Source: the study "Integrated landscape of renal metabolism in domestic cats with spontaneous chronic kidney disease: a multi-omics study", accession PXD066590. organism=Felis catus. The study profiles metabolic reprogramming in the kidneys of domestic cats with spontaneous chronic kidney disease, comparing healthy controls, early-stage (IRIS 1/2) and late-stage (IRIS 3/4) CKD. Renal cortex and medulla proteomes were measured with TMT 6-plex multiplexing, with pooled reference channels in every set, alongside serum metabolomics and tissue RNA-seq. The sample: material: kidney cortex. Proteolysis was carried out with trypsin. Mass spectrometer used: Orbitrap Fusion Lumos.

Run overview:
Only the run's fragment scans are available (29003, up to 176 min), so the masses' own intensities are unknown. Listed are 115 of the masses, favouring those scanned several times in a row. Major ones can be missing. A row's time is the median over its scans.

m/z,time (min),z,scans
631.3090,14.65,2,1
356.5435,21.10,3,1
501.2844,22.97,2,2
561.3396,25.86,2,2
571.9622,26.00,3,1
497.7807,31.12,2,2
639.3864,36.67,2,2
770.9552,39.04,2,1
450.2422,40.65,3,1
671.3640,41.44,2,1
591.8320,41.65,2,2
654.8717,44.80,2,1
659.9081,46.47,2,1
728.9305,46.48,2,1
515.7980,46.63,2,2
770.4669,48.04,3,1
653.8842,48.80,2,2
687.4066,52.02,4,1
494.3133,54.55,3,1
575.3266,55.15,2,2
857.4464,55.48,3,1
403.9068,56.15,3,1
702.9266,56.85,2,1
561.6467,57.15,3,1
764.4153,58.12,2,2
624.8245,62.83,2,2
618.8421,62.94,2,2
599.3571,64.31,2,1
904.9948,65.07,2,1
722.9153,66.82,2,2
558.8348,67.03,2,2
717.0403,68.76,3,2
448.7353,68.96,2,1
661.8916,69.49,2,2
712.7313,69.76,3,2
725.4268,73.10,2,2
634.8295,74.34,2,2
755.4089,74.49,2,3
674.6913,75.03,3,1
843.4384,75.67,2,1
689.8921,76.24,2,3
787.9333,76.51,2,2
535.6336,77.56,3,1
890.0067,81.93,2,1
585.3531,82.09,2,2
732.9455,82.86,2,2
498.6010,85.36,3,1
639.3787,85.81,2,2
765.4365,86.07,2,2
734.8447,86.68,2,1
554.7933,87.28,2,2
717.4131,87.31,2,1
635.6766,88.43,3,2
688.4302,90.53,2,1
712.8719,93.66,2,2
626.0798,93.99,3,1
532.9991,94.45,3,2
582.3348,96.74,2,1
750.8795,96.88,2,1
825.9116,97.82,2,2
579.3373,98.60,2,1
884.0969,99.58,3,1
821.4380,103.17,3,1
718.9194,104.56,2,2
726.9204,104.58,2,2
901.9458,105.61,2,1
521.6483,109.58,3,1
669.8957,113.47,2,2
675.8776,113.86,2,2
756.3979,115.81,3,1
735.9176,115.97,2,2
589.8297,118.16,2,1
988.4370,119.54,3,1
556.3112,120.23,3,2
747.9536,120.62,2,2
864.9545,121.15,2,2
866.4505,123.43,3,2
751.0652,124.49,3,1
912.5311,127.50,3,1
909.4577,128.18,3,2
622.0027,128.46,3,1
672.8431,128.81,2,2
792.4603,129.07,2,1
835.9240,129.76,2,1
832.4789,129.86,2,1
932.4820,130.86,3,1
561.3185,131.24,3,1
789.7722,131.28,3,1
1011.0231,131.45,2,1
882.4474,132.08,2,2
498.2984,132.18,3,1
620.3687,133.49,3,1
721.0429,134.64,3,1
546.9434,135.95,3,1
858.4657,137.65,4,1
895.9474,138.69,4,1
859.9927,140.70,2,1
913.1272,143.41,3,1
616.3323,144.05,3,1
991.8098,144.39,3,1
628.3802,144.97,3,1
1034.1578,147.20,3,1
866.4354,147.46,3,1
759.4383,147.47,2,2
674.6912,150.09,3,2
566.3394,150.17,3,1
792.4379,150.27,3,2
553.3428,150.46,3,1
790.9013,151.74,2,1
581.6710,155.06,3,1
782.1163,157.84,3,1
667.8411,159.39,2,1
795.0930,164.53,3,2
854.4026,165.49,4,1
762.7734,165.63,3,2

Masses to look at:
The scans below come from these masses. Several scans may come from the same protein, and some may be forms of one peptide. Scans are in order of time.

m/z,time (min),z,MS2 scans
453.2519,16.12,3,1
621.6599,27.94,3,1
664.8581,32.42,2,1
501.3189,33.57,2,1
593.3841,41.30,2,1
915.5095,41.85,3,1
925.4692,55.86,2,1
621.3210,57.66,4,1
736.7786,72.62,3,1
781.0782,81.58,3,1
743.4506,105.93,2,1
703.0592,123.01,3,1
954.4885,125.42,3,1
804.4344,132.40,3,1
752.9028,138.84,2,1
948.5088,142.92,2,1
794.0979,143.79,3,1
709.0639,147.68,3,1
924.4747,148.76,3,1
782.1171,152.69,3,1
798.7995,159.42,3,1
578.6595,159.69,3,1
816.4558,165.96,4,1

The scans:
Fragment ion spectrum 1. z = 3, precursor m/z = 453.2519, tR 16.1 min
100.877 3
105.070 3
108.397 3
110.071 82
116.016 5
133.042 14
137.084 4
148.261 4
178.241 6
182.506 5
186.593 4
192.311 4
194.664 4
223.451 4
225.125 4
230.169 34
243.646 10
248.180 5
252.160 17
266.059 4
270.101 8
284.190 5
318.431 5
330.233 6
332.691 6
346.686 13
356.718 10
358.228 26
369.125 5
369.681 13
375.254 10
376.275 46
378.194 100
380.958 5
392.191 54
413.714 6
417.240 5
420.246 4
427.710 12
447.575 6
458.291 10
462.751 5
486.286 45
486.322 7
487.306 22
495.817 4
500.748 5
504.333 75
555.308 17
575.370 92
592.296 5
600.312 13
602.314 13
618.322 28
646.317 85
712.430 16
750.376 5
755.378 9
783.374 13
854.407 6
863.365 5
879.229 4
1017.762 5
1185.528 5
Call: (tmt)-QQC(cam)HAQK(tmt) (99%)
Identified fragments:
mz,ion
575.370,y3
646.317,b3
110.071,immonium H
504.333,y2
392.191,b4++
376.275,y1
486.286,b2
230.169,intact tag
618.322,a3
358.228,b1
487.306,y2-NH3
712.430,y4
133.042,immonium C(cam)
783.374,b4
427.710,b5++
356.718,y4++
458.291,a2
755.378,a4
486.322,y2-H2O
447.575,precursor-NH3+++
330.233,a1
854.407,b5

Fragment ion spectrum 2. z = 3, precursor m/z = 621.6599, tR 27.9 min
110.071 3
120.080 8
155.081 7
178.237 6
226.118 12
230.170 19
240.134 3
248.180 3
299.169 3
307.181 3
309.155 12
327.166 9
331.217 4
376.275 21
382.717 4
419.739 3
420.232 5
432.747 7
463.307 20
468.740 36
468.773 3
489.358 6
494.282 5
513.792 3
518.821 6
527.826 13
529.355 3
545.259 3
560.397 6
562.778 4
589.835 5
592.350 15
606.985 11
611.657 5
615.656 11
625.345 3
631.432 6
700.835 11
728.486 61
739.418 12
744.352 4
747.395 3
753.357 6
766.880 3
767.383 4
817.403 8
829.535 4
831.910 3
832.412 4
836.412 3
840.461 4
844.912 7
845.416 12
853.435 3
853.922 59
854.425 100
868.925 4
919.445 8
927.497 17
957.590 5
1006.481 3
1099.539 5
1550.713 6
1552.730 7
Call: (tmt)-TYNRGDSTFESK(tmt) (99%)
Identified fragments:
mz,ion
468.740,b6++
376.275,y1
463.307,y2
230.170,intact tag
927.497,y6
592.350,y3
739.418,y4
615.656,precursor-H2O+++
700.835,b10++
919.445,b6-NH3
120.080,immonium F
1099.539,y8
494.282,b2
331.217,b1
840.461,y5
767.383,y11++ isotope
382.717,b4++
562.778,b8++
744.352,b11++
766.880,y11++
1006.481,b7-NH3
747.395,b4-NH3

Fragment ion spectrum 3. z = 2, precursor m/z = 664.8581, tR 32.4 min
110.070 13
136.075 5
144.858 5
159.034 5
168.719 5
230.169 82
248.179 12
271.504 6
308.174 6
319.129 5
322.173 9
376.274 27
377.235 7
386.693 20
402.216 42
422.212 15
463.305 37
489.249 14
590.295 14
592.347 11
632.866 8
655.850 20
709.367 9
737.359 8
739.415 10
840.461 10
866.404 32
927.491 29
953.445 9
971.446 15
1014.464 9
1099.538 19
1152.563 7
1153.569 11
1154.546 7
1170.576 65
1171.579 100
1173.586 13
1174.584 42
Compared with scan 2, the neutral mass is about 534.26 Da lighter. Shared peaks include that scan's y1, y2, y3, y4, y5 and y6.
Call: (tmt)-GDSTFESK(tmt) (99%)
Identified fragments:
mz,ion
230.169,intact tag
402.216,b2
463.305,y2
866.404,b6
927.491,y6
376.274,y1
655.850,precursor-H2O++
489.249,b3
590.295,b4
592.347,y3
739.415,y4
840.461,y5
709.367,a5
953.445,b7
737.359,b5

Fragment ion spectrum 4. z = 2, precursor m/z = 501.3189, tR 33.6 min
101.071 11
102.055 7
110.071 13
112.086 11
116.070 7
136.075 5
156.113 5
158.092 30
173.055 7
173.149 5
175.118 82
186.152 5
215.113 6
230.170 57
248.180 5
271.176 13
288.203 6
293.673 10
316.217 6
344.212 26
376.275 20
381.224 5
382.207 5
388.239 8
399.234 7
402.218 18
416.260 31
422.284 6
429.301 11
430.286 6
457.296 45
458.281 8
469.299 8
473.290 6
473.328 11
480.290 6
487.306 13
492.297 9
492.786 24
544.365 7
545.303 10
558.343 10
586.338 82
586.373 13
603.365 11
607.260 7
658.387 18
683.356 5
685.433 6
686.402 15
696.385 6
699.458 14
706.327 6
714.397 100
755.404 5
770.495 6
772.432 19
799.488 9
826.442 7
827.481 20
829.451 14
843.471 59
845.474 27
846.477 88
Call: (tmt)-SAVVLAGR (99%)
Identified fragments:
mz,ion
175.118,y1
230.170,intact tag
416.260,y4
158.092,y1-NH3
699.458,b5
586.373,b4
487.306,b3
112.086,immonium R-NH3
469.299,b3-H2O
388.239,b2
399.234,y4-NH3
685.433,y7
215.113,y2-NH3
770.495,b6

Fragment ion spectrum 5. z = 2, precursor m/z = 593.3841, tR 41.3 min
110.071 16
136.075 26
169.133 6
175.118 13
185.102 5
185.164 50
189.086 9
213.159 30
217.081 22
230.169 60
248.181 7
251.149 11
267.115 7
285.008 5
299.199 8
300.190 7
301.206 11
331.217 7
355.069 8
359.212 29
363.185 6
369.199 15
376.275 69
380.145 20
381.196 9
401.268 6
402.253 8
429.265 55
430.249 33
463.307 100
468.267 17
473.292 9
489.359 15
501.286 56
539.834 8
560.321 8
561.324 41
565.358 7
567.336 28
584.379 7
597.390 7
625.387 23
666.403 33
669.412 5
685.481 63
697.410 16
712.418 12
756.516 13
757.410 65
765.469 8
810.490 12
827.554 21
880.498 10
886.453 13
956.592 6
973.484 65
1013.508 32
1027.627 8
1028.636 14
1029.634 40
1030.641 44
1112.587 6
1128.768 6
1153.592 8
Call: (tmt)-EAAPVIK(tmt) (98%)
Identified fragments:
mz,ion
376.275,y1
685.481,y4
230.169,intact tag
501.286,b3
430.249,b2
359.212,b1
827.554,y6
697.410,b5
489.359,y2
756.516,y5
810.490,b6
473.292,a3
402.253,a2
584.379,precursor-H2O++
331.217,a1
669.412,a5

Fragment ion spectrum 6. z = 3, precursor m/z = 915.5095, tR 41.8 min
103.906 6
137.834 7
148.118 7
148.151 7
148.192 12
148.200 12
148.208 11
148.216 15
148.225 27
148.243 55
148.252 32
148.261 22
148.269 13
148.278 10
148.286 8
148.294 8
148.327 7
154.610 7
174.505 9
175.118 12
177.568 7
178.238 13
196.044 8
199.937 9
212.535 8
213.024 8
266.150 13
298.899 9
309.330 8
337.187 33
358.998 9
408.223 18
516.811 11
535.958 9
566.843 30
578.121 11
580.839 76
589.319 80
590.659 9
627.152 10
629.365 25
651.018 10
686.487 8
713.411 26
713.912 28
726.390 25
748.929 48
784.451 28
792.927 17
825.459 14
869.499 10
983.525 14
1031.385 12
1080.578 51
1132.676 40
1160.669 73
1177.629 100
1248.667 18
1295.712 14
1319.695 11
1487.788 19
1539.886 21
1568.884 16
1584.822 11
Call: (tmt)-AAPRPAPAAQPPAAAPPSAVGSPAAAPR (90%)
Identified fragments:
mz,ion
1177.629,y13
589.319,y13++
580.839,b10++
1160.669,b10
1080.578,y12
748.929,b14++
1132.676,a10
337.187,int. PAPA
784.451,b15++
713.912,b13++ isotope
713.411,b13++
726.390,y8
629.365,b11++
1487.788,y17
408.223,int. PAPAA
1248.667,y14
792.927,y18++
825.459,y9
983.525,y11
266.150,int. PAP
175.118,y1
516.811,b9++
1319.695,y15

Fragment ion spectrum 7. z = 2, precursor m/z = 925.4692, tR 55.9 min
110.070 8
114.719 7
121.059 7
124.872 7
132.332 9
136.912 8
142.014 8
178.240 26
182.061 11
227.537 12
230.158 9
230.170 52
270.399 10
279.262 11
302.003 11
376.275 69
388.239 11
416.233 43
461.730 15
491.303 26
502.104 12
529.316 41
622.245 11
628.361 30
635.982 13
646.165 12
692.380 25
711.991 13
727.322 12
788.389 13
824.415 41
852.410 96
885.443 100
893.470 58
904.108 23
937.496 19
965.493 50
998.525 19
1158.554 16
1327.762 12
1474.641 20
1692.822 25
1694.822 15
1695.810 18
Call: (tmt)-GELYC(cam)LPC(cam)HDK(tmt) (99%)
Identified fragments:
mz,ion
885.443,y5
852.410,b5
376.275,y1
230.170,intact tag
965.493,b6
416.233,b2
529.316,b3
824.415,a5
628.361,y3
491.303,y2
692.380,b4
998.525,y6
937.496,a6
1158.554,y7
788.389,y4
388.239,a2
110.070,immonium H

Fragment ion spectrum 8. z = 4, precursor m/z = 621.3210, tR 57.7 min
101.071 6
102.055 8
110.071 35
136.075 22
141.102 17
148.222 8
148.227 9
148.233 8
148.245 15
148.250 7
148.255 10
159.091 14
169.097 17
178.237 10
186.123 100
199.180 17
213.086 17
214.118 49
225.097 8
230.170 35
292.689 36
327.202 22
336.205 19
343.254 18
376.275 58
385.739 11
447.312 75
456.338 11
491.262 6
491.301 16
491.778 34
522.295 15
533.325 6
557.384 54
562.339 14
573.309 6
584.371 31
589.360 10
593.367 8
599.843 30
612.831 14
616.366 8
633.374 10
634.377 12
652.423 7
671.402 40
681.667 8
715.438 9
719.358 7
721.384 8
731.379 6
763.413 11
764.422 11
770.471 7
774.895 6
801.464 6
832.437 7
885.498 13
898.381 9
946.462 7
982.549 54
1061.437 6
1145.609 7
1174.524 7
Call: unidentified

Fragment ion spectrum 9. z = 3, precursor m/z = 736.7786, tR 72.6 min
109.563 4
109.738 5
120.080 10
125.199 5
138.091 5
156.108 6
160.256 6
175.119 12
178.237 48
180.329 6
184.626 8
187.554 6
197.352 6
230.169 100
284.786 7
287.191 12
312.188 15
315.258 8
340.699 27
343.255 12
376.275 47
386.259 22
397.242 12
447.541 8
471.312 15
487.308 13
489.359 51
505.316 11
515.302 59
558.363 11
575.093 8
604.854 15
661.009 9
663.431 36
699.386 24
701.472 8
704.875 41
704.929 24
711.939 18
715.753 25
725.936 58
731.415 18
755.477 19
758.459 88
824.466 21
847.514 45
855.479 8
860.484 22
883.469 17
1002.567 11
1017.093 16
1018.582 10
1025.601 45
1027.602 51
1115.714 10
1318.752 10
Call: (tmt)-GVEPSPSPIK(tmt)PGDIK(tmt) (99%)
Identified fragments:
mz,ion
230.169,intact tag
758.459,y5
515.302,b3
725.936,b10++
489.359,y2
376.275,y1
847.514,y12++
663.431,y8++
699.386,b5
386.259,b2
860.484,b13++
755.477,y10++
883.469,b7
487.308,a3
287.191,b1
558.363,y6++
1115.714,y6
855.479,a7

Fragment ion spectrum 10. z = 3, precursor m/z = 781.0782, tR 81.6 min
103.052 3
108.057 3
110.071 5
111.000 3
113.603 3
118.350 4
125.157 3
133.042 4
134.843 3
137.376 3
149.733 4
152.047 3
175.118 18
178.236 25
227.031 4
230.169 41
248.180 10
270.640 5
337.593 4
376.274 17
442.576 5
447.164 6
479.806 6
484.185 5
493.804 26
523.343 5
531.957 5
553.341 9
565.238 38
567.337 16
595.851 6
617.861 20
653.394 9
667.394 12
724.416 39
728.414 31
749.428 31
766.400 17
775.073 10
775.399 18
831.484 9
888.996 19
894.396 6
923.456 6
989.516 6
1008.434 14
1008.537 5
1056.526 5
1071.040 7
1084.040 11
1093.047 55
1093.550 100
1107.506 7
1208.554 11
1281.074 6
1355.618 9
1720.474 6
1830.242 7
Call: (tmt)-GVNK(tmt)EFTVNITDTC(cam)ER (99%)
Identified fragments:
mz,ion
230.169,intact tag
724.416,b9++
565.238,y4
493.804,b5++
617.861,b7++
888.996,b12++
175.118,y1
775.399,precursor-NH3+++
567.337,b6++
1008.434,y8
667.394,b8++
1208.554,y10
775.073,precursor-H2O+++
831.484,b11++
1355.618,y11
1107.506,y9
447.164,y3-NH3
894.396,y7
133.042,immonium C(cam)

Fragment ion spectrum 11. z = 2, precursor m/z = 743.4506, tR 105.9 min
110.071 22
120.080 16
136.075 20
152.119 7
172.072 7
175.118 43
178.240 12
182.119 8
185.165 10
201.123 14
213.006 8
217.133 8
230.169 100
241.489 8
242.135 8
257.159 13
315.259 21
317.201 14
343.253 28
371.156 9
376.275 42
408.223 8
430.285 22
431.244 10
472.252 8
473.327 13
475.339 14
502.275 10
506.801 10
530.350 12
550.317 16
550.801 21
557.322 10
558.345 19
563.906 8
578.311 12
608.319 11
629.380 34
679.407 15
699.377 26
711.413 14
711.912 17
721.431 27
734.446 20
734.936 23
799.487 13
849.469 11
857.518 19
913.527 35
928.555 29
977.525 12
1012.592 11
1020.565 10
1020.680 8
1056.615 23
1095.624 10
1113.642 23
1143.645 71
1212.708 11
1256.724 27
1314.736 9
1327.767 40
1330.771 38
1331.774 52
Call: (tmt)-LSQALGNVTVVR (99%)
Identified fragments:
mz,ion
230.169,intact tag
1143.645,y11
175.118,y1
913.527,b7
629.380,b4
928.555,y9
343.253,b1
734.936,precursor-NH3++
1113.642,b9
1056.615,y10
430.285,b2
315.259,a1
734.446,precursor-H2O++
857.518,y8
558.345,b3
799.487,b6
257.159,y2-NH3
530.350,a3
1212.708,b10
1012.592,b8
1095.624,b9-H2O

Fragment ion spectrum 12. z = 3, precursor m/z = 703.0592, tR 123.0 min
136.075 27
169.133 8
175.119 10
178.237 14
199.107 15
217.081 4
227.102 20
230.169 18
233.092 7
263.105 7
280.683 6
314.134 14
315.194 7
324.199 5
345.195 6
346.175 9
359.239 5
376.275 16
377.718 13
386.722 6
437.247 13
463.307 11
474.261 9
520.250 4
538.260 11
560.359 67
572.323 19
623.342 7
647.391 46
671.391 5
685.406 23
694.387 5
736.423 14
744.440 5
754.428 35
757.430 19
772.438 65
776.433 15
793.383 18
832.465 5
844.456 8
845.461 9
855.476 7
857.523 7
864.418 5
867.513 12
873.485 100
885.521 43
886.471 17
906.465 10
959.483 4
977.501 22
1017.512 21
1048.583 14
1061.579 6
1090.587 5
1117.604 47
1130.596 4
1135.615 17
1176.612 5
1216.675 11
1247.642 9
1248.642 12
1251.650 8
Call: (tmt)-VNELSLYSVPESPSK(tmt) (99%)
Identified fragments:
mz,ion
873.485,y6
560.359,y3
772.438,b5
1117.604,b8-H2O
647.391,y4
885.521,b6
754.428,b5-H2O
136.075,immonium Y
685.406,b4
227.102,int. PE
572.323,b3
230.169,intact tag
1135.615,b8
376.275,y1
776.433,y5
199.107,int. PE-CO
1048.583,b7
314.134,int. PES
437.247,y6++
867.513,b6-H2O
1216.675,b9-H2O
463.307,y2
857.523,a6
315.194,y4-H2O++
855.476,y6-H2O
280.683,y3++
324.199,y4++
744.440,a5
217.081,int. ES

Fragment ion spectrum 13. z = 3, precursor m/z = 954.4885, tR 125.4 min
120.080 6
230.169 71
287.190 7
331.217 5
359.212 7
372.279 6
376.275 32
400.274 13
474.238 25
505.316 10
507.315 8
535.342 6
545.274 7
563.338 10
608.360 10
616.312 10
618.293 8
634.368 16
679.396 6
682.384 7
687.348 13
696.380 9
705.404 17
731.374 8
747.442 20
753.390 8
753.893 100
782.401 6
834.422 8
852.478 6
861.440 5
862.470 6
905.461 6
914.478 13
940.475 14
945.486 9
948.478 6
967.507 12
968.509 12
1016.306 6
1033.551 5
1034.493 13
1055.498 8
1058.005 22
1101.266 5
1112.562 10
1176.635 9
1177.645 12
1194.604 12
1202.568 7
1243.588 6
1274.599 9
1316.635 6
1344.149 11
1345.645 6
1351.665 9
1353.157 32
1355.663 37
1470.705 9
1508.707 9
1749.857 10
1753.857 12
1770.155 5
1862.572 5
Call: (tmt)-EDAAAFAEK(tmt)N(deam)GWSYDIEEK(tmt) (99%)
Identified fragments:
mz,ion
753.893,b10++
230.169,intact tag
1355.663,y9
376.275,y1
474.238,b2
1058.005,b15++
747.442,y4
687.348,b5
914.478,y11++
1034.493,b8
1194.604,y17++
1112.562,y7
616.312,b4
505.316,y2
696.380,b9++
834.422,b6
545.274,b3
359.212,b1
782.401,b11++
948.478,precursor-H2O+++
905.461,b7
1243.588,b18++
862.470,y5
120.080,immonium F
331.217,a1

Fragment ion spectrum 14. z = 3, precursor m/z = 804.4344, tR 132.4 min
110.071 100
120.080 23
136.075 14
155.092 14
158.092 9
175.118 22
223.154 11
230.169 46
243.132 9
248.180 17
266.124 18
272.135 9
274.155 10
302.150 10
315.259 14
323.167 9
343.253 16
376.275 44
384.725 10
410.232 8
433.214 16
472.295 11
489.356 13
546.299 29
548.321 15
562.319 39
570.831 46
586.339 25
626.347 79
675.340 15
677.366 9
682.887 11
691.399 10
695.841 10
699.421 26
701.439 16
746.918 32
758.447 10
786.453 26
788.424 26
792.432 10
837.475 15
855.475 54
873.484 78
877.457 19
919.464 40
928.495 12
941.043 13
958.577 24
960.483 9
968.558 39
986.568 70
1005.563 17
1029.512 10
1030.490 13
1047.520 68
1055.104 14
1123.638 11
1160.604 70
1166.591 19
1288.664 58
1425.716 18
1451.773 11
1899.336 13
Call: (tmt)-IENISSLHQLQMLELGSNR (99%)
Identified fragments:
mz,ion
110.071,immonium H
626.347,b9++
873.484,b6
986.568,b7
1160.604,y10
1047.520,y9
1288.664,y11
855.475,b6-H2O
230.169,intact tag
919.464,y8
968.558,b7-H2O
562.319,b8++
746.918,b11++
546.299,y5
699.421,b4
788.424,y7
786.453,b5
586.339,b3
958.577,a7
175.118,y1
266.124,int. HQ
1425.716,y12
343.253,b1
433.214,y4
675.340,y6
315.259,a1
1030.490,y9-NH3
472.295,b2
682.887,b10++
1123.638,b8
1029.512,y9-H2O
272.135,y2-NH3
243.132,int. LE
158.092,y1-NH3

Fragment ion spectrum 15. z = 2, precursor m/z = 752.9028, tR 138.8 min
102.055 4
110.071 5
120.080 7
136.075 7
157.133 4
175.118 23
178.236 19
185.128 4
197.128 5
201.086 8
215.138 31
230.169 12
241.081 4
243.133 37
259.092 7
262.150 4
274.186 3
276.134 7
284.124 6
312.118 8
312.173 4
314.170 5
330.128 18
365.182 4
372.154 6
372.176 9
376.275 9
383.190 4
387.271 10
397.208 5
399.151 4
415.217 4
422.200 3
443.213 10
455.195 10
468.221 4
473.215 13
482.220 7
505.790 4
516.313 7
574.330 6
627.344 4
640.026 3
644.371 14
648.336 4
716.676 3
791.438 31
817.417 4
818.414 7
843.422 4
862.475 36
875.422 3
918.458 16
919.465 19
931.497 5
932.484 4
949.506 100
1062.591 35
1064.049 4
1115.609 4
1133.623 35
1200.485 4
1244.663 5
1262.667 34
Call: IEEALSAFQELVR (99%)
Identified fragments:
mz,ion
949.506,y8
243.133,b2
862.475,y7
1062.591,y9
1133.623,y10
1262.667,y11
791.438,y6
215.138,a2
175.118,y1
330.128,int. EEA
644.371,y5
387.271,y3
443.213,b4
372.176,b3
312.118,int. EEA-H2O
201.086,int. EA
120.080,immonium F
276.134,int. FQ
259.092,int. EE
516.313,y4
314.170,int. EAL
931.497,y8-H2O
1244.663,y11-H2O
241.081,int. EE-H2O
627.344,y5-NH3
102.055,immonium E
185.128,int. AL
415.217,a4
843.422,b8-H2O
157.133,int. AL-CO
932.484,y8-NH3
1115.609,y10-H2O
274.186,y2

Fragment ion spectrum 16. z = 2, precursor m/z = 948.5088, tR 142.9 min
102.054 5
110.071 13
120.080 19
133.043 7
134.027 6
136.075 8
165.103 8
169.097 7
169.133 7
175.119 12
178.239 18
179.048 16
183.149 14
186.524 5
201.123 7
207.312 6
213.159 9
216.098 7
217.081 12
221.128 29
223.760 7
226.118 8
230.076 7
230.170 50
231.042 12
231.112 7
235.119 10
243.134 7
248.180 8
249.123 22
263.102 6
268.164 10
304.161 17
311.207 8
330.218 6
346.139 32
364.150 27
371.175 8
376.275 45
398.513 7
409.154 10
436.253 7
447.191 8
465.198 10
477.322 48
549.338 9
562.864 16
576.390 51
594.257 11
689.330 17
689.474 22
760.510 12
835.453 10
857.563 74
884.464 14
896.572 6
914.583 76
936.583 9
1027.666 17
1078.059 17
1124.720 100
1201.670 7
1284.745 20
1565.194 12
Call: TFDTFC(cam)PLGPALVTK(tmt) (99%)
Identified fragments:
mz,ion
1124.720,y9
914.583,y7
857.563,y6
576.390,y3
230.170,intact tag
477.322,y2
376.275,y1
346.139,b3-H2O
221.128,a2
364.150,b3
689.474,y4
249.123,b2
1284.745,y10
120.080,immonium F
1027.666,y8
562.864,y9++
760.510,y5
217.081,int. DT
594.257,b5-H2O
465.198,b4
268.164,int. PLG
409.154,int. TFC(cam)
213.159,int. LV
549.338,int. PLGPAL
371.175,int. C(cam)PL
447.191,b4-H2O
226.118,int. GPA
231.112,b2-H2O
133.043,immonium C(cam)
169.097,int. PA
436.253,int. PLGPA
201.123,int. VT
896.572,y7-H2O
263.102,int. FD

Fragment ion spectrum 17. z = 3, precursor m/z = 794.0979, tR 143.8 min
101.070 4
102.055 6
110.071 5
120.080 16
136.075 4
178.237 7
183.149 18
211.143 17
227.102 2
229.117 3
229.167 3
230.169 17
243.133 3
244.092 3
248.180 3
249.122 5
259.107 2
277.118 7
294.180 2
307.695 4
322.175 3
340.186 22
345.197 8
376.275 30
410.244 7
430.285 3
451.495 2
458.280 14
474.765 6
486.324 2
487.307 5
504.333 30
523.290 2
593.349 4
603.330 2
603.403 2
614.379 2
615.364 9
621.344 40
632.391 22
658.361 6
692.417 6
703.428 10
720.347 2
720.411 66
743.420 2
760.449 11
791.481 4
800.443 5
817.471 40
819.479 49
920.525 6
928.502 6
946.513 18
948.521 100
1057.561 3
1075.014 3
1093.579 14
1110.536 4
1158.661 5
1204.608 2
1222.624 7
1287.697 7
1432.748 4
Call: (tmt)-DLYVVEPLEFEGGAQQK(tmt) (99%)
Identified fragments:
mz,ion
948.521,b6
720.411,b4
819.479,b5
621.344,b3
817.471,y6
376.275,y1
504.333,y2
340.186,int. EPL
632.391,y3
946.513,y7
183.149,int. PL-CO
211.143,int. PL
230.169,intact tag
120.080,immonium F
1093.579,y8
458.280,b2
760.449,y5
703.428,y4
615.364,y3-NH3
345.197,b1
277.118,int. EF
1287.697,b9
1222.624,y9
102.055,immonium E
920.525,a6
928.502,y7-H2O
692.417,a4
1158.661,b8
249.122,int. EF-CO
487.307,y2-NH3
800.443,y6-NH3
136.075,immonium Y
593.349,a3
101.070,immonium Q
1432.748,y11
791.481,a5
243.133,int. LE
244.092,int. EGG
229.117,int. VE
430.285,a2
322.175,int. EPL-H2O
1204.608,y9-H2O
227.102,int. EP
259.107,int. EF-H2O
614.379,y3-H2O
486.324,y2-H2O
603.330,b3-H2O
743.420,y5-NH3

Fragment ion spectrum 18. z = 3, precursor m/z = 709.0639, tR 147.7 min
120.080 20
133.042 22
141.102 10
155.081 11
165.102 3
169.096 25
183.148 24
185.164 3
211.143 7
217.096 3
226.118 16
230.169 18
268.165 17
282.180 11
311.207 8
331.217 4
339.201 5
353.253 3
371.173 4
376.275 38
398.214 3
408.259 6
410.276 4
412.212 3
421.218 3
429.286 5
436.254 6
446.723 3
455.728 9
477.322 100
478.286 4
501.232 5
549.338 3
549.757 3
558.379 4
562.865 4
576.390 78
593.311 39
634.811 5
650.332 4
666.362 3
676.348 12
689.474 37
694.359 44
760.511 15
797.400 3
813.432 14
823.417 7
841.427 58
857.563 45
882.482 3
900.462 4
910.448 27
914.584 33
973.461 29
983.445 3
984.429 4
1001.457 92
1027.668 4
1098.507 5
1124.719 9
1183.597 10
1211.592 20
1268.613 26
Relative to scan 16, this peptide measures about 229.17 Da heavier. Shared peaks include scan 16's y3, y4, y5, y6, y7, y8, y9 and y9++. Shifted by that mass: scan 16's b2 to 478.286, b3 to 593.311, b4 to 694.359.
Call: (tmt)-TFDTFC(cam)PLGPALVTK(tmt) (99%)
Identified fragments:
mz,ion
477.322,y2
1001.457,b6
576.390,y3
841.427,b5
857.563,y6
694.359,b4
593.311,b3
376.275,y1
689.474,y4
914.584,y7
973.461,a6
1268.613,b9
169.096,int. PA
183.148,int. PL-CO
133.042,immonium C(cam)
120.080,immonium F
1211.592,b8
230.169,intact tag
268.165,int. PLG
226.118,int. GPA
760.511,y5
813.432,a5
676.348,b4-H2O
282.180,int. PAL
155.081,int. GP
141.102,int. PA-CO
1183.597,a8
1124.719,y9
211.143,int. PL
823.417,b5-H2O
436.254,int. PLGPA
429.286,y6++
1098.507,b7
339.201,int. LGPA
478.286,b2
331.217,b1
371.173,int. C(cam)PL
562.865,y9++
558.379,y3-H2O
1027.668,y8
983.445,b6-H2O
549.338,int. PLGPAL
666.362,a4

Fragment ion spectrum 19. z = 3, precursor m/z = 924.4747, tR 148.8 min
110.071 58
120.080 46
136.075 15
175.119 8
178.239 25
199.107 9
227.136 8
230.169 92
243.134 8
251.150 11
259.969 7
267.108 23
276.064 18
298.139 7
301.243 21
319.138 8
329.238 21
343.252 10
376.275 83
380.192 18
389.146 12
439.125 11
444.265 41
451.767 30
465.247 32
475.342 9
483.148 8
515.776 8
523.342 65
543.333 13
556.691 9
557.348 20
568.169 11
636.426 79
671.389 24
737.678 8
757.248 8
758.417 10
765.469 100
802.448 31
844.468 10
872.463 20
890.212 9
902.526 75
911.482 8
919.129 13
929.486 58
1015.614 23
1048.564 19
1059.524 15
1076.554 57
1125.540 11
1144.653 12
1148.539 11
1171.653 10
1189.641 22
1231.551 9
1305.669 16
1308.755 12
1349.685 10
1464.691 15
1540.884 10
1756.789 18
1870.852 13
Call: (tmt)-VDLNSNGFIC(cam)DYELHELFK(tmt) (99%)
Identified fragments:
mz,ion
765.469,y4
230.169,intact tag
376.275,y1
636.426,y3
902.526,y5
523.342,y2
110.071,immonium H
929.486,b7
1076.554,b8
120.080,immonium F
444.265,b2
451.767,y5++
671.389,b4
1015.614,y6
267.108,int. HE
1189.641,b9
329.238,b1
301.243,a1
872.463,b6
557.348,b3
1048.564,a8
276.064,int. C(cam)D
1756.789,b13
380.192,int. ELH
1464.691,b11
1059.524,b8-NH3
136.075,immonium Y
1144.653,y7
389.146,int. IC(cam)D
439.125,int. C(cam)DY
568.169,int. C(cam)DYE
251.150,int. LH
844.468,a6
758.417,b5
911.482,b7-H2O
319.138,int. NGF
243.134,int. EL

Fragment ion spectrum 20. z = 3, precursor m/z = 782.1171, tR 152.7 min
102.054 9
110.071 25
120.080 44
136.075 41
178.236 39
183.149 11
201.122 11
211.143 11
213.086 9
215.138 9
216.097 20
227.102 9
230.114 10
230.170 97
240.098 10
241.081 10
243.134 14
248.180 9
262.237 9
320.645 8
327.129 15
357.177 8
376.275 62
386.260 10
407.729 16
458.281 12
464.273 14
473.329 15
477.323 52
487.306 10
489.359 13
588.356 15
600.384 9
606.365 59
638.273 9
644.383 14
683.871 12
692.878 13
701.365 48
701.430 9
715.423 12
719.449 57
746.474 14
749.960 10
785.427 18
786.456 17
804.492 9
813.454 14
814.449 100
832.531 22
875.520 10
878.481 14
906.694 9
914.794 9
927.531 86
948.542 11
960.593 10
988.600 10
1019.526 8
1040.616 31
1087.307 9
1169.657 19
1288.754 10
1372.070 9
Call: (tmt)-EVENLILENTQLLETK(tmt) (99%)
Identified fragments:
mz,ion
814.449,b5
230.170,intact tag
927.531,b6
376.275,y1
606.365,y3
719.449,y4
477.323,y2
701.365,b4
1040.616,b7
832.531,y5
216.097,int. NT
1169.657,b8
786.456,a5
588.356,y3-H2O
243.134,int. LE
458.281,b2
230.114,int. TQ
960.593,y6
102.054,immonium E
215.138,int. LE-CO
357.177,int. ENL

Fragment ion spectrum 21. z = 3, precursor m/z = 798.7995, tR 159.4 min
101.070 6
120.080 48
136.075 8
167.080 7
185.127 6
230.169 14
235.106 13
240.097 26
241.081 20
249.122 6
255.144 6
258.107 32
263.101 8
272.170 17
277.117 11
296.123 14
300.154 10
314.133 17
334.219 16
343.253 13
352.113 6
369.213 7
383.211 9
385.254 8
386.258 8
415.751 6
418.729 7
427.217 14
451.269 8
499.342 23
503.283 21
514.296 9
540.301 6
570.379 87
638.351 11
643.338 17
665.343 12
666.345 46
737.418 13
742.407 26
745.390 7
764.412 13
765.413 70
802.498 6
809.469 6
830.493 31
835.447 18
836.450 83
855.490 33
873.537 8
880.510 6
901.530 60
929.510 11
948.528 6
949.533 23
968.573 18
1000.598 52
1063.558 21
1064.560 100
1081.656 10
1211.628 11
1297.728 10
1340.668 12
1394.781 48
Call: (tmt)-GVLAPYAVPSELLLVEEIPR (99%)
Identified fragments:
mz,ion
570.379,b4
901.530,b7
1000.598,b8
1394.781,y12
855.490,y7
830.493,b6
742.407,y6
499.342,b3
968.573,y8
314.133,int. PSE
272.170,y2
643.338,y5
230.169,intact tag
427.217,int. PSEL
296.123,int. PSE-H2O
1081.656,y9
1297.728,y11
514.296,y4
136.075,immonium Y
873.537,a7
386.258,b2
385.254,y3
540.301,int. PSELL
802.498,a6
255.144,y2-NH3
948.528,y17++

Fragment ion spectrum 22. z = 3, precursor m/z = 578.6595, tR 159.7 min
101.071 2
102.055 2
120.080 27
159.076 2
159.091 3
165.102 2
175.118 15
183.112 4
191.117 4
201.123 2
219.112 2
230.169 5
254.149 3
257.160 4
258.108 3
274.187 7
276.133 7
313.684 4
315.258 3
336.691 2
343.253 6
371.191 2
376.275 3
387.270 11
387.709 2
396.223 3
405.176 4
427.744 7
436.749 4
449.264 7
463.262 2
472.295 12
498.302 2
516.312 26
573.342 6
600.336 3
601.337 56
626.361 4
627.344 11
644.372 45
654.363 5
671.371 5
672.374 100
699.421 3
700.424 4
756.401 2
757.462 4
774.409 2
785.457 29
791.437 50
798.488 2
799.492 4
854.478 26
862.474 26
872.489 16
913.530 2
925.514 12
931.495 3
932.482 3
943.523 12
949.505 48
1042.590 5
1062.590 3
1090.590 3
Against scan 15, the neutral mass is about 229.17 Da heavier. The peaks in common include that scan's y2, y3, y4, y5, y6, y7, y8 and y9. Moved by the same mass: scan 15's b2 to 472.295, b3 to 601.337, b4 to 672.374.
Call: (tmt)-IEEALSAFQELVR (99%)
Identified fragments:
mz,ion
672.374,b4
601.337,b3
791.437,y6
949.505,y8
644.372,y5
785.457,b5
120.080,immonium F
854.478,b6-H2O
862.474,y7
516.312,y4
872.489,b6
175.118,y1
472.295,b2
925.514,b7-H2O
943.523,b7
387.270,y3
627.344,y5-NH3
274.187,y2
276.133,int. FQ
343.253,b1
573.342,a3
230.169,intact tag
654.363,b4-H2O
757.462,a5
626.361,y5-H2O
313.684,y5-H2O++
405.176,int. FQE
183.112,int. LS-H2O
257.160,y2-NH3
191.117,int. AF-CO
315.258,a1
1062.590,y9
931.495,y8-H2O
258.108,int. QE
396.223,y6++
932.482,y8-NH3
1090.590,b8
498.302,y4-H2O
201.123,int. LS
774.409,y6-NH3
371.191,int. QEL
159.076,int. SA
387.709,y6-NH3++
102.055,immonium E
101.071,immonium Q
219.112,int. AF

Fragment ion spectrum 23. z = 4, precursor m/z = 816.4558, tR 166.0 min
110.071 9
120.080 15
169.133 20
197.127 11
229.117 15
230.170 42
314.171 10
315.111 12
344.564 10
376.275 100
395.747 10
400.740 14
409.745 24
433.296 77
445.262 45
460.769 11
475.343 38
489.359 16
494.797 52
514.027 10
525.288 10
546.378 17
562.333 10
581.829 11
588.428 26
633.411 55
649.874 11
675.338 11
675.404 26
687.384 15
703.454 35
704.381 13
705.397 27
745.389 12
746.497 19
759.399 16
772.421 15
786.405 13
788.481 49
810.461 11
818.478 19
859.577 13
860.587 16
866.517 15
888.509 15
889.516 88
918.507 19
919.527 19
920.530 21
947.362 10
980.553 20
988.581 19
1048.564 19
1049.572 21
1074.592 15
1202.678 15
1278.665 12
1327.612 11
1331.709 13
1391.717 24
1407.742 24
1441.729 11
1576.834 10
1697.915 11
Call: (tmt)-TISSSLAVVDLIDAIQPGC(cam)INYDLVK(tmt) (90%)
Identified fragments:
mz,ion
376.275,y1
889.516,b7
230.170,intact tag
475.343,y2
703.454,y4
705.397,b5
588.428,y3
1407.742,y10
980.553,y6
988.581,b8
818.478,b6
759.399,y11-H2O++
687.384,b5-H2O
866.517,y5
1202.678,b10
704.381,y10++
315.111,int. PGC(cam)
314.171,int. VVD

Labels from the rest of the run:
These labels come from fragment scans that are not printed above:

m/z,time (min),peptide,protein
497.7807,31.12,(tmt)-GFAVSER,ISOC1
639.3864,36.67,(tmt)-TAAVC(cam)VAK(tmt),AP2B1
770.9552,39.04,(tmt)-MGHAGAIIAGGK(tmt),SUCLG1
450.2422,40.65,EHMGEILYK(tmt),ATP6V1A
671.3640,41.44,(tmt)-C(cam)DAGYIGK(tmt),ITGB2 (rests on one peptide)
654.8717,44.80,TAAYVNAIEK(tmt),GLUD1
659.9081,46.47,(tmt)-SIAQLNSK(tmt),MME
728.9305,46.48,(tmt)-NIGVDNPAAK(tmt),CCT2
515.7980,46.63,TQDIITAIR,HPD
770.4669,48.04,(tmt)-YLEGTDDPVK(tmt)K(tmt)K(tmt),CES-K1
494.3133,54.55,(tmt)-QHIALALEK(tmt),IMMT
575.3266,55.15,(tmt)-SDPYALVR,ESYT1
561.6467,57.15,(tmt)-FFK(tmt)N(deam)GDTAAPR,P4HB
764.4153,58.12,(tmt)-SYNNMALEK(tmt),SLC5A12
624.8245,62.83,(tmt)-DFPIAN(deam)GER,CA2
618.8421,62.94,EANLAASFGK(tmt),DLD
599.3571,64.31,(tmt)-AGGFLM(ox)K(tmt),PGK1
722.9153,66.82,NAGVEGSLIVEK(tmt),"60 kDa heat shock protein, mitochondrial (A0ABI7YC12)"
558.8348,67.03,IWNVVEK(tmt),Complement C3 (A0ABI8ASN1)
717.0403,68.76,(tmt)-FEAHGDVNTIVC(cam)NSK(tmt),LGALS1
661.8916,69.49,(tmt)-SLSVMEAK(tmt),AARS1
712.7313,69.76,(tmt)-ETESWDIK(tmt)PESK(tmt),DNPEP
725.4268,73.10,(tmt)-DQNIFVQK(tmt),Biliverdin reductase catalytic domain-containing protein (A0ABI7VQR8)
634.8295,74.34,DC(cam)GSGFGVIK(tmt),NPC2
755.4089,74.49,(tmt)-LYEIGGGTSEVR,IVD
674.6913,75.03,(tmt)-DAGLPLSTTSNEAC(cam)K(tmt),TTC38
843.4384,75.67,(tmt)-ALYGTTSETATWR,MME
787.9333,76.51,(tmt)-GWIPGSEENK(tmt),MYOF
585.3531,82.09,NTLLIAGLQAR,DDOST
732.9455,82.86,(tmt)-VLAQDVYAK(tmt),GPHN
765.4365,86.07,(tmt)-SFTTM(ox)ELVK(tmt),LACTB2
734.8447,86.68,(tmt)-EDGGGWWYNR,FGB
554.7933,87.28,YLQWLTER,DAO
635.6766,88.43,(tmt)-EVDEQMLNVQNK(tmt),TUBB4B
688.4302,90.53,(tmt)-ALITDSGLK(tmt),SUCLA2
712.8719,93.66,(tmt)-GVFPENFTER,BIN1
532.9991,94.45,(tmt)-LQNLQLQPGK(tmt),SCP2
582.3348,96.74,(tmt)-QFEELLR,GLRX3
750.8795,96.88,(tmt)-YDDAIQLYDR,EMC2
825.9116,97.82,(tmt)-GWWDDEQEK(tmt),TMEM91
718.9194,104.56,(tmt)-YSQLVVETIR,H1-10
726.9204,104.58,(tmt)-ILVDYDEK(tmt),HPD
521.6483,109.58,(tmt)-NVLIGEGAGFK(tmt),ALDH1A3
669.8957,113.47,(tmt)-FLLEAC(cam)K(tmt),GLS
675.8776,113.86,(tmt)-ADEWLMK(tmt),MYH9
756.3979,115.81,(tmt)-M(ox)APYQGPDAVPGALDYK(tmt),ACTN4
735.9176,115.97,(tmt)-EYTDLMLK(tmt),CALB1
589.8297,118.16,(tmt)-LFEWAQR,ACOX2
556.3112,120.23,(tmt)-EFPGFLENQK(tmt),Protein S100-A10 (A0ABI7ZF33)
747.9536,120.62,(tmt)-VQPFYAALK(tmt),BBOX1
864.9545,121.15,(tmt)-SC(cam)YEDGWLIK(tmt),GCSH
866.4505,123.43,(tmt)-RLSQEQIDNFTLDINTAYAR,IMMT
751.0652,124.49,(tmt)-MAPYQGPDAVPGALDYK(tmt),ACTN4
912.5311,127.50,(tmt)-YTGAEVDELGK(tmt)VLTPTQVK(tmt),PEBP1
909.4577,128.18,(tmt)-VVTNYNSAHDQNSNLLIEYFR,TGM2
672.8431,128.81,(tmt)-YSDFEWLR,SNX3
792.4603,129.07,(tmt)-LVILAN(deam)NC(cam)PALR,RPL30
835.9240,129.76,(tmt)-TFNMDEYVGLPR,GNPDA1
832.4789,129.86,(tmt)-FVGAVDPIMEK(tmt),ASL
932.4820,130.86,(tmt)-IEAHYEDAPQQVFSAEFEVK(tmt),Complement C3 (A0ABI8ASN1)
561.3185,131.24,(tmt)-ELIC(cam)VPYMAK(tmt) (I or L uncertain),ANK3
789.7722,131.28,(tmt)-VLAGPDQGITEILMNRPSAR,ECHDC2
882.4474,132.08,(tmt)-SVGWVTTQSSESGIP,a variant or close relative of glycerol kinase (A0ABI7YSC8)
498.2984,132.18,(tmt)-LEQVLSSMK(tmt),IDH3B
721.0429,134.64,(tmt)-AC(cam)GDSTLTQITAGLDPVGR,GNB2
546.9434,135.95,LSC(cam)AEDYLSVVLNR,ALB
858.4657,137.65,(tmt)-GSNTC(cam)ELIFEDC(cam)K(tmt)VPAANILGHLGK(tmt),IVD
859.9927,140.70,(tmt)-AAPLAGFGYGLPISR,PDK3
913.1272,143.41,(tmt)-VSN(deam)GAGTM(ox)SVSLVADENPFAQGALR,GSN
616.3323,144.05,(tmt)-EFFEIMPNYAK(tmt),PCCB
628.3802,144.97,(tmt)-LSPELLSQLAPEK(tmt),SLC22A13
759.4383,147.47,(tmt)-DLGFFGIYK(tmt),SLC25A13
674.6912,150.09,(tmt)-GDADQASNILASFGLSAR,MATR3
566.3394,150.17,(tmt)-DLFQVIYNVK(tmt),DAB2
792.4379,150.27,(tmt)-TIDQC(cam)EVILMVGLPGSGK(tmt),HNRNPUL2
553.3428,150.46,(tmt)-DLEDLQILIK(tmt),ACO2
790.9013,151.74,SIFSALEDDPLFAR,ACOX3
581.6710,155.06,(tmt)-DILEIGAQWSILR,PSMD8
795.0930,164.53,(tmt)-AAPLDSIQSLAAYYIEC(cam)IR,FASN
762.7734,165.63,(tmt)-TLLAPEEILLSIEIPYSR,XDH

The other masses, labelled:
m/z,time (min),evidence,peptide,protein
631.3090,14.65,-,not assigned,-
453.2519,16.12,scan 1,(tmt)-QQC(cam)HAQK(tmt),CMBL
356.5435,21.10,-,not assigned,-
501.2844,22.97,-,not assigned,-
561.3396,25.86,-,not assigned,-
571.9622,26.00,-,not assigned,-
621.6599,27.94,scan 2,(tmt)-TYNRGDSTFESK(tmt),FGA
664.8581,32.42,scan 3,(tmt)-GDSTFESK(tmt),FGA
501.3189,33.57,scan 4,(tmt)-SAVVLAGR,ACSF3
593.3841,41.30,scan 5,(tmt)-EAAPVIK(tmt),CARKD
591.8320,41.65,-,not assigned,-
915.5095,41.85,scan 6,(tmt)-AAPRPAPAAQPPAAAPPSAVGSPAAAPR,CHCHD2
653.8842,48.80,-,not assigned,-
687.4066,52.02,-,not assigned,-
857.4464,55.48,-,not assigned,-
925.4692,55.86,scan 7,(tmt)-GELYC(cam)LPC(cam)HDK(tmt),LIMS1
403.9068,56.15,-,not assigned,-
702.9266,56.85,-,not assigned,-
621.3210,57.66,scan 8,not assigned,-
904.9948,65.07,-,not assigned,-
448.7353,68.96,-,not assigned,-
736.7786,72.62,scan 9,(tmt)-GVEPSPSPIK(tmt)PGDIK(tmt),UFD1
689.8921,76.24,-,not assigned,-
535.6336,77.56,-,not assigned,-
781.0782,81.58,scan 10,(tmt)-GVNK(tmt)EFTVNITDTC(cam)ER,DNAJA3
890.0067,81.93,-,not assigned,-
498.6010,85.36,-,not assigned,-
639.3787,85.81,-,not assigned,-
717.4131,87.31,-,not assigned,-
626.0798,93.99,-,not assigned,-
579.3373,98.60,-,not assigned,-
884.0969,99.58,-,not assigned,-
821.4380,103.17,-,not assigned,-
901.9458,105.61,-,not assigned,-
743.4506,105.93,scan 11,(tmt)-LSQALGNVTVVR,CARKD
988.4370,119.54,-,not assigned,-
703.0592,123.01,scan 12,(tmt)-VNELSLYSVPESPSK(tmt),APOO
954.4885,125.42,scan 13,(tmt)-EDAAAFAEK(tmt)N(deam)GWSYDIEEK(tmt),NDUFS4
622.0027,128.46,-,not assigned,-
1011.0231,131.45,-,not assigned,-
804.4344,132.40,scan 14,(tmt)-IENISSLHQLQMLELGSNR,PPP1R7
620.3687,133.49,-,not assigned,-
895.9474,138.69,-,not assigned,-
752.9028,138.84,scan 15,IEEALSAFQELVR,ASPH
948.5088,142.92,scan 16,TFDTFC(cam)PLGPALVTK(tmt),FAHD2A
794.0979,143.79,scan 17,(tmt)-DLYVVEPLEFEGGAQQK(tmt),HEXA
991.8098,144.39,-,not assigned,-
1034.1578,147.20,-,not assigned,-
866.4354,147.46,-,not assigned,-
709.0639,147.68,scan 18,(tmt)-TFDTFC(cam)PLGPALVTK(tmt),FAHD2A
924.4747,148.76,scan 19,(tmt)-VDLNSNGFIC(cam)DYELHELFK(tmt),PLS3
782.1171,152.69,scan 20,(tmt)-EVENLILENTQLLETK(tmt),SPAG9
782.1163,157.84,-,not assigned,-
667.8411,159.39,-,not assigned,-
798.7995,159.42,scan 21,(tmt)-GVLAPYAVPSELLLVEEIPR,ACSF3
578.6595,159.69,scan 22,(tmt)-IEEALSAFQELVR,ASPH
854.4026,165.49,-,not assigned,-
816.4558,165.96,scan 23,(tmt)-TISSSLAVVDLIDAIQPGC(cam)INYDLVK(tmt),PLS3

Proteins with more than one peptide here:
- Scans 2 and 3: 2 peptides of Fibrinogen alpha chain (FGA, A0ABI7Z0H7). These scans cover residues 616-627 of its 901 residues.
- Scans 4 and 21: 2 peptides of Acyl-CoA synthetase family member 3 (ACSF3, A0ABI7WN92). These scans cover residues 211-218 and 606-625 of its 660 residues.
- Scans 5 and 11: 2 peptides of ATP-dependent (S)-NAD(P)H-hydrate dehydratase (CARKD, A0ABI7WHA6). These scans cover residues 82-88 and 205-216 of its 318 residues.
- Scans 19 and 23: 2 peptides of Plastin-3 (PLS3, A0ABI7VY50). These scans cover residues 24-42 and 557-582 of its 639 residues.